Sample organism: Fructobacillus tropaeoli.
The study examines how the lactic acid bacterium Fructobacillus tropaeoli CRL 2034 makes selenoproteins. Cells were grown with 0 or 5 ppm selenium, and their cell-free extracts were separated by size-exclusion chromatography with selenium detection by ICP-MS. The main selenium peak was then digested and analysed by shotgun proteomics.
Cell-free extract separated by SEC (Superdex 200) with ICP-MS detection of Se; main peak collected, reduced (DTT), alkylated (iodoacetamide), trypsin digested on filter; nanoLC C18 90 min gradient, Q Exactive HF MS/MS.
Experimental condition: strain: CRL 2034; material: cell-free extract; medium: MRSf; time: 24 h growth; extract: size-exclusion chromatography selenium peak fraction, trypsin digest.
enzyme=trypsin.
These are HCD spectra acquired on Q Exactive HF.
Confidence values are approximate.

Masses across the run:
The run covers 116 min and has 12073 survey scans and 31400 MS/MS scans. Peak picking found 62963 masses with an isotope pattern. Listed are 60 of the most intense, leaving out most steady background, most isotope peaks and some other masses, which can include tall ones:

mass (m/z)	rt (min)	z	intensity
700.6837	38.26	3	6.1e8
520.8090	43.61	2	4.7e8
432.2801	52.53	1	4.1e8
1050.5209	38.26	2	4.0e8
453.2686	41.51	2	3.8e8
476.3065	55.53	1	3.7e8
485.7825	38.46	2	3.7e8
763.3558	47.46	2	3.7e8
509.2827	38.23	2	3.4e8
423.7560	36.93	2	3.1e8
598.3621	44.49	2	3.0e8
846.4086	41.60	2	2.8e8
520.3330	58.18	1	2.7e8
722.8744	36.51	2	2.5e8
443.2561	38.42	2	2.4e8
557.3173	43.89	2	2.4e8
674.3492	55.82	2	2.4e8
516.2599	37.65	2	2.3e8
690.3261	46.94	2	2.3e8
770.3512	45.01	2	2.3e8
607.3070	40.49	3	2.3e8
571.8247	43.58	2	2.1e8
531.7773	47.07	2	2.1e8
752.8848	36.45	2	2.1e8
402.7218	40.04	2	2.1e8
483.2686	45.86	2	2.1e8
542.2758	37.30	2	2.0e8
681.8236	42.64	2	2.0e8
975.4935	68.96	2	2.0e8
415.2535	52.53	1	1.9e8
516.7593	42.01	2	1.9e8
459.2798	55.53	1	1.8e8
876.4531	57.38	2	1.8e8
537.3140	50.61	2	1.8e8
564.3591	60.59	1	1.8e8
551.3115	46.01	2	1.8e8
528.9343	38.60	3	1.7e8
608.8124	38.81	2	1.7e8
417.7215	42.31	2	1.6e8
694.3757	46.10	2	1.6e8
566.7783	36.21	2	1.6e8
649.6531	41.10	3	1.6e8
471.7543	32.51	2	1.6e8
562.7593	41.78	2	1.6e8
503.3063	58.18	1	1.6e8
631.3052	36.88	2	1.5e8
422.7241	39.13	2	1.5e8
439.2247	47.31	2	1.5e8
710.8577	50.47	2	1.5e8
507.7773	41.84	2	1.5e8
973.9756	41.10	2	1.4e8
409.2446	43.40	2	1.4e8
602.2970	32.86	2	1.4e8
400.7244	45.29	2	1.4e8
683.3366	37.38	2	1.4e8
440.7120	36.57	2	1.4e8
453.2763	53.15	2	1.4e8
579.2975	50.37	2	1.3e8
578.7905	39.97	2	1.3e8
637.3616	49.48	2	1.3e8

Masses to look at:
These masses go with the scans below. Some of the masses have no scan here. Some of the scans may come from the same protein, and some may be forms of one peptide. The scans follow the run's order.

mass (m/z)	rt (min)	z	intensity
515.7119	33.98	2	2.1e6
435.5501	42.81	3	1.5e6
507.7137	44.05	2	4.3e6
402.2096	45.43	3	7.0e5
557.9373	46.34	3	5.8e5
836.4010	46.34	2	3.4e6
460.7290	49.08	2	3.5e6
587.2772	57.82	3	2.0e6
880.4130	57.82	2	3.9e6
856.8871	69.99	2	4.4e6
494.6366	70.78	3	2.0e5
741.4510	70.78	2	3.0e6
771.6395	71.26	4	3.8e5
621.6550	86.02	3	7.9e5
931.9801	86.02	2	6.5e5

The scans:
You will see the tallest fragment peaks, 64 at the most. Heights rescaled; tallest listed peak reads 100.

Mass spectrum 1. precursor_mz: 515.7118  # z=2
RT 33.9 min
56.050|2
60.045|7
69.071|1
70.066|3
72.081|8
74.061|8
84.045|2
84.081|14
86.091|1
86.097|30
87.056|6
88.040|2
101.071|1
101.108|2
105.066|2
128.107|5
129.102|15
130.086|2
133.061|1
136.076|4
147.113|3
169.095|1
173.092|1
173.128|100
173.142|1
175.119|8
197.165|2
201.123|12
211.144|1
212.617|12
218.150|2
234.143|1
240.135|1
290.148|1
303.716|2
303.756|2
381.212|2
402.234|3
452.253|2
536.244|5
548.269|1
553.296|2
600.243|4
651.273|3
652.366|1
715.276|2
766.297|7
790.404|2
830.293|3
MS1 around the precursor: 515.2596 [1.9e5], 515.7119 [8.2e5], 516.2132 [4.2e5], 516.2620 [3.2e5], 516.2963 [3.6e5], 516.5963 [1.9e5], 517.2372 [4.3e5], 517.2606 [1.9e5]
Marked peaks: y1 = 175.119; y2 = 290.148; y4 = 600.243; y5 = 715.276; y6 = 830.293; b2 = 201.123; y4-64 = 536.244; y5-64 = 651.273; y6-64 = 766.297; a1 = 60.045; a2 = 173.128; immonium L/I = 86.097; immonium D = 88.040; immonium Y = 136.076
Plausible peptides:
- SIDDYM[Oxidation]DR - 0.99

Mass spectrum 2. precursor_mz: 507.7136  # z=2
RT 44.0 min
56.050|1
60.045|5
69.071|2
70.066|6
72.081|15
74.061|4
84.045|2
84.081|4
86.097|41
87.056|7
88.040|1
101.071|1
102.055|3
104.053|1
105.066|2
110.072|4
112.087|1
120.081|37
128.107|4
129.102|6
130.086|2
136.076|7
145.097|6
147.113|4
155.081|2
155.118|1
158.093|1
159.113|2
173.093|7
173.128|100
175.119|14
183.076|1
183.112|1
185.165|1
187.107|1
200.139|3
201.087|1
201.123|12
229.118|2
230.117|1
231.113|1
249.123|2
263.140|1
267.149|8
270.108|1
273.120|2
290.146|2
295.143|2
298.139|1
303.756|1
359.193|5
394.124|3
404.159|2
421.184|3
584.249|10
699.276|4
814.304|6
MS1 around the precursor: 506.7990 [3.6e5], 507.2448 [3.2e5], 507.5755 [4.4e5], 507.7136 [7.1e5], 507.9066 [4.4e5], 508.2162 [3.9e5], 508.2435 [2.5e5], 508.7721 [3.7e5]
Compared with scan 1, the neutral mass is about 16.00 Da lighter. The peaks in common include scan 1's b2, y1 and y2. Shifted by that mass: scan 1's y4 to 584.249, y5 to 699.276, y6 to 814.304.
Marked peaks: y1 = 175.119; y2 = 290.146; y3 = 421.184; y4 = 584.249; y5 = 699.276; y6 = 814.304; b2 = 201.123; y1-17 = 158.093; y2-17 = 273.120; y3-17 = 404.159; b2-18 = 183.112; b3-18 = 298.139; a1 = 60.045; a2 = 173.128; int(ID) = 229.118; int(DDY) = 394.124; immonium L/I = 86.097; immonium D = 88.040; immonium M = 104.053; immonium R-17 = 112.087; immonium Y = 136.076
Plausible peptides:
- SIDDYMDR - 0.99

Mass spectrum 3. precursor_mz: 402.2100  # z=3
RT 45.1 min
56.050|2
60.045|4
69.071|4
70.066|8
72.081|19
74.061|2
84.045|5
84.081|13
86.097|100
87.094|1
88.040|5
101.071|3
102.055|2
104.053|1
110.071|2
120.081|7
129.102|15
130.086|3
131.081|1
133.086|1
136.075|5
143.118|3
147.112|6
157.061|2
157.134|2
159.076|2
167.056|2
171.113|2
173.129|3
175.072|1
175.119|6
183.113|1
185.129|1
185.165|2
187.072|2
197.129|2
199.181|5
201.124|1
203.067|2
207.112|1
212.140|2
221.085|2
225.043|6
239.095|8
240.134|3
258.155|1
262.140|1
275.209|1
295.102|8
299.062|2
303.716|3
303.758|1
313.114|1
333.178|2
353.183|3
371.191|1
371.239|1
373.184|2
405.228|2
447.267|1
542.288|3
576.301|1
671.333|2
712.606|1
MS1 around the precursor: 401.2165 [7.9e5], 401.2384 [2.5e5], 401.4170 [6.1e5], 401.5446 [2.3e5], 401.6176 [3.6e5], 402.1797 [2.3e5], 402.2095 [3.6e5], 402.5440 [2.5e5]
Marked peaks: y1 = 175.119; y3 = 405.228; y4 = 542.288; y5 = 671.333; b2 = 171.113; a2 = 143.118; int(GT-28) = 131.081; int(GT) = 159.076; int(TV-28) = 173.129; int(TV-18) = 183.113; int(TV) = 201.124; immonium V = 72.081; immonium T = 74.061; immonium E-18 = 84.045; immonium L/I = 86.097; immonium E = 102.055; immonium M = 104.053; immonium H = 110.071; immonium Y = 136.075
Plausible peptides:
- IGTVYEHMVR - 0.95

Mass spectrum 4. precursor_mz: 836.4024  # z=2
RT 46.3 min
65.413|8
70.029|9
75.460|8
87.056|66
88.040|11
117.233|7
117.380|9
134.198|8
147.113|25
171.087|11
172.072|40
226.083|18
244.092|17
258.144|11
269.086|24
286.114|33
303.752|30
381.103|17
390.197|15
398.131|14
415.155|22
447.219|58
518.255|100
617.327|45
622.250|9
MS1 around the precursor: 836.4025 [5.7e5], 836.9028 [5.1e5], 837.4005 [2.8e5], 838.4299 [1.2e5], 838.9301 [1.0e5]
Marked peaks: y1 = 147.113; y3 = 390.197; y4 = 447.219; y5 = 518.255; y6 = 617.327; b2 = 172.072; b3 = 286.114; b4 = 415.155; y2-18 = 258.144; b3-17 = 269.086; b4-17 = 398.131; a1 = 87.056; int(NE-18) = 226.083; int(NE) = 244.092
Plausible peptides:
- NGNEENLANVVAGNEK - 0.99

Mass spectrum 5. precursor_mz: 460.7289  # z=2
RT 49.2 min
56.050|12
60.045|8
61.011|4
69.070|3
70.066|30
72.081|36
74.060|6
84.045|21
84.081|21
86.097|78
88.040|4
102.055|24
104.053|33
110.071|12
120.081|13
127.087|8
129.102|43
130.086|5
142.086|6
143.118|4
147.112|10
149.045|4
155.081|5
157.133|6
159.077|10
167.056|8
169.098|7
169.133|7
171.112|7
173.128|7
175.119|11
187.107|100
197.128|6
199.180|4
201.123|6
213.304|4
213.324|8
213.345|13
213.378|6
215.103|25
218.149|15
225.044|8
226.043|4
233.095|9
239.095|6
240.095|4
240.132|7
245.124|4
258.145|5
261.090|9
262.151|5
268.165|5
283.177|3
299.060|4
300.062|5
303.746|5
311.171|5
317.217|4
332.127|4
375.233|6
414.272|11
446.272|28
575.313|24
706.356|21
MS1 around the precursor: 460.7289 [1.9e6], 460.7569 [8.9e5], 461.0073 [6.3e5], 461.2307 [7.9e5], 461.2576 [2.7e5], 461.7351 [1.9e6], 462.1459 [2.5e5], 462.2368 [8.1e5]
Marked peaks: y1 = 175.119; y2 = 262.151; y3 = 375.233; y4 = 446.272; y5 = 575.313; y6 = 706.356; b2 = 215.103; y2-17 = 245.124; a1 = 88.040; a2 = 187.107; int(LS-28) = 173.128; int(LS) = 201.123; int(ME-28) = 233.095; int(ME) = 261.090; int(MEA) = 332.127; immonium S = 60.045; immonium V = 72.081; immonium E-18 = 84.045; immonium L/I = 86.097; immonium E = 102.055; immonium M = 104.053
Plausible peptides:
- DVMEALSR - 0.99

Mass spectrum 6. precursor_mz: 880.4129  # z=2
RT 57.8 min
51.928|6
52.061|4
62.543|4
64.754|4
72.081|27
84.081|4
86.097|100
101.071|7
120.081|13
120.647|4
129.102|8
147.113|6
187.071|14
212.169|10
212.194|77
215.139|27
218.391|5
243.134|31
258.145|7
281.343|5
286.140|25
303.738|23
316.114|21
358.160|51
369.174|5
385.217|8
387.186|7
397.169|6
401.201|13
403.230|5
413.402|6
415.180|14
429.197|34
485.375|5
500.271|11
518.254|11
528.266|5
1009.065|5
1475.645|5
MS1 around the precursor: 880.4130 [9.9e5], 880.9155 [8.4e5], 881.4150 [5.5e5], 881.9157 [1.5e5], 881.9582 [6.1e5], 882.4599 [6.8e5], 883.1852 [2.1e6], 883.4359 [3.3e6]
Marked peaks: y1 = 147.113; y3 = 403.230; y4 = 518.254; b2 = 243.134; b3 = 358.160; b4 = 429.197; b5 = 528.266; y1-18 = 129.102; y2-17 = 258.145; y3-18 = 385.217; a2 = 215.139; a4 = 401.201; a5 = 500.271; int(DA) = 187.071; int(DAV) = 286.140; int(EDA) = 316.114; int(EDAV) = 415.180; immonium V = 72.081; immonium K-17 = 84.081; immonium L/I = 86.097; immonium Q = 101.071; immonium F = 120.081
Plausible peptides:
- LEDAVFFYQEDQQK - 0.99

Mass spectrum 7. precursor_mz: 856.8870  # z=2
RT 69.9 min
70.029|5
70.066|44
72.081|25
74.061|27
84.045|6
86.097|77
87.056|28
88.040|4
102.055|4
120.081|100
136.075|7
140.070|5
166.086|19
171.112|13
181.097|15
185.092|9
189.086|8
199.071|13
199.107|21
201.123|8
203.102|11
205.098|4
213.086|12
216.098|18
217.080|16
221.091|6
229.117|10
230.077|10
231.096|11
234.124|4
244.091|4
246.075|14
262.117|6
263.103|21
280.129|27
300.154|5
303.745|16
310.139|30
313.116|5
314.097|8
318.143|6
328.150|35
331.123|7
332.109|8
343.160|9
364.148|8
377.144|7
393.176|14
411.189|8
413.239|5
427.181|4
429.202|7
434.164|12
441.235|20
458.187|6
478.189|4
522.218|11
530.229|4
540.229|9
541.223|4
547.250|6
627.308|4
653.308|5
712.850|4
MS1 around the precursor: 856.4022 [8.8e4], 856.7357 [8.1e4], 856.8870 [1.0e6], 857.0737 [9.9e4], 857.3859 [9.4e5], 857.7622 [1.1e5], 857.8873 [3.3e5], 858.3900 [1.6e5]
Marked peaks: y1 = 166.086; y2 = 280.129; b2 = 231.096; b3 = 328.150; b4 = 429.202; y2-18 = 262.117; y2-17 = 263.103; y3-17 = 364.148; y4-18 = 478.189; b2-18 = 213.086; b3-18 = 310.139; b4-18 = 411.189; b5-18 = 540.229; b6-18 = 653.308; a1 = 102.055; a2 = 203.102; a3 = 300.154; int(LG) = 171.112; int(TP-18) = 181.097; int(DT-28) = 189.086; int(DT-18) = 199.071; int(TP) = 199.107; int(DI-28) = 201.123; int(GF) = 205.098; int(TN) = 216.098; int(DT) = 217.080; int(DI) = 229.117; int(ND) = 230.077; int(DTN-18) = 313.116; int(DTN) = 331.123; int(NDI) = 343.160; int(FND) = 377.144; int(GFND) = 434.164; int(PTEL) = 441.235; int(NDID) = 458.187; immonium P = 70.066; immonium T = 74.061; immonium E-18 = 84.045; immonium L/I = 86.097; immonium N = 87.056; immonium D = 88.040; immonium F = 120.081
Plausible peptides:
- ETPTELGFNDIDTNF - 0.90

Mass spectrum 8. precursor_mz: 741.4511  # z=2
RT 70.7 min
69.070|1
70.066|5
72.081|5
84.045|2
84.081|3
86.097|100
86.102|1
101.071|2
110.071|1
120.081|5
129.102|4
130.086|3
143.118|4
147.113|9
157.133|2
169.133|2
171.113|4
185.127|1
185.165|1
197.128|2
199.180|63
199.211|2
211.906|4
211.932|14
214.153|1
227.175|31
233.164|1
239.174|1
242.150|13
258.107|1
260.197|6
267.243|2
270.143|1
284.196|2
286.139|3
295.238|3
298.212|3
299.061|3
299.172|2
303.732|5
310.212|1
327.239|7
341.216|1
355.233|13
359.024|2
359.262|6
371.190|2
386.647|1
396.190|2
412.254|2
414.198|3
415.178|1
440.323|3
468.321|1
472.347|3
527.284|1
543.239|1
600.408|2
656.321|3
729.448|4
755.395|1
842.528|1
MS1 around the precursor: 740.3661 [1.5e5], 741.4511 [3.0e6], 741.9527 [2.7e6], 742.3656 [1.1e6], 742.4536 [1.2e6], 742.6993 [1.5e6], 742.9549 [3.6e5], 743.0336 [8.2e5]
Marked peaks: y1 = 147.113; y2 = 260.197; y3 = 359.262; y4 = 472.347; y5 = 600.408; y6 = 729.448; y7 = 842.528; b2 = 227.175; b3 = 298.212; b4 = 355.233; b5 = 468.321; y1-18 = 129.102; y1-17 = 130.086; a2 = 199.180; a4 = 327.239; a5 = 440.323; int(GL-28) = 143.118; int(IA-28) = 157.133; int(GL) = 171.113; int(IA) = 185.127; int(QI-28) = 214.153; int(QI) = 242.150; int(EQ) = 258.107; int(LGD) = 286.139; int(AGLG) = 299.172; int(QIV) = 341.216; int(IEQ) = 371.190; immonium V = 72.081; immonium E-18 = 84.045; immonium K-17 = 84.081; immonium L/I = 86.097; immonium Q = 101.071
Plausible peptides:
- LIAGLGDIEQIVIK - 0.99

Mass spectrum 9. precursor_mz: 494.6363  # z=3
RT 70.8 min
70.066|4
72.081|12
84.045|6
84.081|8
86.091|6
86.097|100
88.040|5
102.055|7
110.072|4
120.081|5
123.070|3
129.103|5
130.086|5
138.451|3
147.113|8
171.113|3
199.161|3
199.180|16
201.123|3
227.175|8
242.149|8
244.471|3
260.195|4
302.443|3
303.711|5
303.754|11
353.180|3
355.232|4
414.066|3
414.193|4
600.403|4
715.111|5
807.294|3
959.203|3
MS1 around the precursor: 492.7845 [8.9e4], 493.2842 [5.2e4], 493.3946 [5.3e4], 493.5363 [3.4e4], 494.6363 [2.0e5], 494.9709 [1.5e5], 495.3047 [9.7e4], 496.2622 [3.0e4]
The same neutral mass as scan 8, in a different charge state and at about the same time. Shared peaks include that scan's b2, b4, y1, y2 and y5.
Marked peaks: y1 = 147.113; y2 = 260.195; y5 = 600.403; b2 = 227.175; b4 = 355.232; y1-18 = 129.103; y1-17 = 130.086; a2 = 199.180; int(GL) = 171.113; int(QI) = 242.149; immonium V = 72.081; immonium E-18 = 84.045; immonium K-17 = 84.081; immonium L/I = 86.097; immonium D = 88.040; immonium E = 102.055
Plausible peptides:
- LIAGLGDIEQIVIK - 0.90

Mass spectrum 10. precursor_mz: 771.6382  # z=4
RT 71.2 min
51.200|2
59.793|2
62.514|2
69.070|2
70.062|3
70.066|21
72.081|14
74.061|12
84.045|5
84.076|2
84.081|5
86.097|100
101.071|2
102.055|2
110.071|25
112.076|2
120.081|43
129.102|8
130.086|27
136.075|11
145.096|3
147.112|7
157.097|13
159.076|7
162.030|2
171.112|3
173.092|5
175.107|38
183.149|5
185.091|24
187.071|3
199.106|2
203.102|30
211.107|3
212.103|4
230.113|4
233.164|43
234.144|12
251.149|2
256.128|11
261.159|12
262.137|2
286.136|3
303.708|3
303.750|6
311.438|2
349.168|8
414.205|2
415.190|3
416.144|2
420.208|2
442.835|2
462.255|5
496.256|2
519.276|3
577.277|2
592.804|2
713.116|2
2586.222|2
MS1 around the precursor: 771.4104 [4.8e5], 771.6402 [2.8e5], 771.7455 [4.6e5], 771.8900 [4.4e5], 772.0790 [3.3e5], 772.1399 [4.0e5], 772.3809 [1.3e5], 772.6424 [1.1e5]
Marked peaks: y1 = 147.112; y1^2 = 74.061; y2 = 234.144; y3 = 349.168; y4 = 420.208; y5 = 519.276; b2 = 261.159; y1-18 = 129.102; y1-17 = 130.086; a2 = 233.164; int(AT-28) = 145.096; int(SA) = 159.076; int(VA) = 171.112; int(AT) = 173.092; int(GE) = 187.071; int(PT) = 199.106; int(ATG-18) = 212.103; int(ATG) = 230.113; int(PTS) = 286.136; immonium P = 70.066; immonium V = 72.081; immonium E-18 = 84.045; immonium K-17 = 84.081; immonium L/I = 86.097; immonium E = 102.055; immonium H = 110.071; immonium F = 120.081; immonium Y = 136.075
Plausible peptides:
- LFGENDVVAHAILEHYLPTSATGEVADSK - 0.90

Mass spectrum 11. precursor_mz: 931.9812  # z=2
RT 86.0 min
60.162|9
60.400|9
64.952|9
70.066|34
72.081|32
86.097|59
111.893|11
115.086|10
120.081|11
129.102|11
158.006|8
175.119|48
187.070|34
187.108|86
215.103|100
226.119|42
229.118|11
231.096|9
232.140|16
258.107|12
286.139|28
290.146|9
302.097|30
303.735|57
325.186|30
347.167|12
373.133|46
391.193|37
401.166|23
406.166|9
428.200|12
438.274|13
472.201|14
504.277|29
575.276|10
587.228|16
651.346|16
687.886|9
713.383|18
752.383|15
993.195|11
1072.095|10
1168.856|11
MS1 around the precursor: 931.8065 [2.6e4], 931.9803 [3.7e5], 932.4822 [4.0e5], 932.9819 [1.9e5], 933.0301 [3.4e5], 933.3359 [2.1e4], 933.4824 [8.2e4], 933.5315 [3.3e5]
Marked peaks: y1 = 175.119; y2 = 290.146; y3 = 391.193; y4 = 504.277; y5 = 651.346; y6 = 752.383; b2 = 215.103; b3 = 286.139; b4 = 401.166; b5 = 472.201; b6 = 587.228; a2 = 187.108; int(AD) = 187.070; int(DL) = 229.118; int(ADA) = 258.107; int(DAD) = 302.097; int(ADAD) = 373.133; immonium V = 72.081; immonium L/I = 86.097; immonium F = 120.081
Plausible peptides:
- DVADADLAQVITFLTDR - 0.99

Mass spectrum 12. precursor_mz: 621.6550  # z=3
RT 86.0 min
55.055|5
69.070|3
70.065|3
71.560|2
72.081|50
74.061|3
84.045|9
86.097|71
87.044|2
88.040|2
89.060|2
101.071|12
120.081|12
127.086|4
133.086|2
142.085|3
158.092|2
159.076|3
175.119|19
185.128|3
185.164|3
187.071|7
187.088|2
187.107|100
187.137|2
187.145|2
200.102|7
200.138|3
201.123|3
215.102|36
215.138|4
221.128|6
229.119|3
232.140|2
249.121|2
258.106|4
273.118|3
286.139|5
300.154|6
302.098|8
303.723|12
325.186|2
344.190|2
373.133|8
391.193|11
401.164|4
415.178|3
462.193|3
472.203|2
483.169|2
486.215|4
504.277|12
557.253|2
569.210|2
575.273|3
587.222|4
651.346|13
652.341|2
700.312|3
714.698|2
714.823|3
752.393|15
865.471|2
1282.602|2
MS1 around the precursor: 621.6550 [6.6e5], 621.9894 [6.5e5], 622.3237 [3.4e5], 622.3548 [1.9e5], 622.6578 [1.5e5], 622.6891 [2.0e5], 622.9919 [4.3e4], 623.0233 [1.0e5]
The same neutral mass as scan 11, at another charge and at about the same time. Recurring here: that scan's b3, b4, b5, y1, y3, y4, y5 and y6.
Marked peaks: y1 = 175.119; y3 = 391.193; y4 = 504.277; y5 = 651.346; y6 = 752.393; y7 = 865.471; b2 = 215.102; b3 = 286.139; b4 = 401.164; b5 = 472.203; b7 = 700.312; y1-17 = 158.092; y2-17 = 273.118; a1 = 88.040; a2 = 187.107; int(AD-28) = 159.076; int(LA) = 185.128; int(AD) = 187.071; int(IT-28) = 187.145; int(AQ) = 200.102; int(DL-28) = 201.123; int(IT) = 215.138; int(TF-28) = 221.128; int(DL) = 229.119; int(TF) = 249.121; int(ADA) = 258.106; int(ADL) = 300.154; int(DAD) = 302.098; int(ADAD) = 373.133; int(DADL) = 415.178; immonium V = 72.081; immonium T = 74.061; immonium Q-17 = 84.045; immonium L/I = 86.097; immonium Q = 101.071; immonium F = 120.081
Plausible peptides:
- DVADADLAQVITFLTDR - 0.99

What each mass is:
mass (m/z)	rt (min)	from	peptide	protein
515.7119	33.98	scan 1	SIDDYM[Oxidation]DR	glyS
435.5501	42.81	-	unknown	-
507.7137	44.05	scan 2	SIDDYMDR	glyS
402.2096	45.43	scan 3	IGTVYEHMVR	glyS
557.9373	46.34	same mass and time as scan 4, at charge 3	NGNEENLANVVAGNEK	glyS
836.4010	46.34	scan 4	NGNEENLANVVAGNEK	glyS
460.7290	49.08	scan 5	DVMEALSR	glyS
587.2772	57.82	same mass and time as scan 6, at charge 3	LEDAVFFYQEDQQK	glyS
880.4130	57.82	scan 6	LEDAVFFYQEDQQK	glyS
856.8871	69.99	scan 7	ETPTELGFNDIDTNF	nusG
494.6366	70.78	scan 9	LIAGLGDIEQIVIK	glyS
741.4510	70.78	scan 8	LIAGLGDIEQIVIK	glyS
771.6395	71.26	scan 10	LFGENDVVAHAILEHYLPTSATGEVADSK	glyS
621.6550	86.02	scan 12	DVADADLAQVITFLTDR	glyS
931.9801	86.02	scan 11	DVADADLAQVITFLTDR	glyS

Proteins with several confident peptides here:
- Scans 1, 2, 3, 4, 5, 6, 8, 9, 10, 11 and 12: 8 peptides of Glycine--tRNA ligase beta subunit (glyS, A0A3F3GXN6). These scans cover residues 303-318, 324-345, 355-364, 419-447, 513-529, 577-584 and 672-685 of its 685 residues.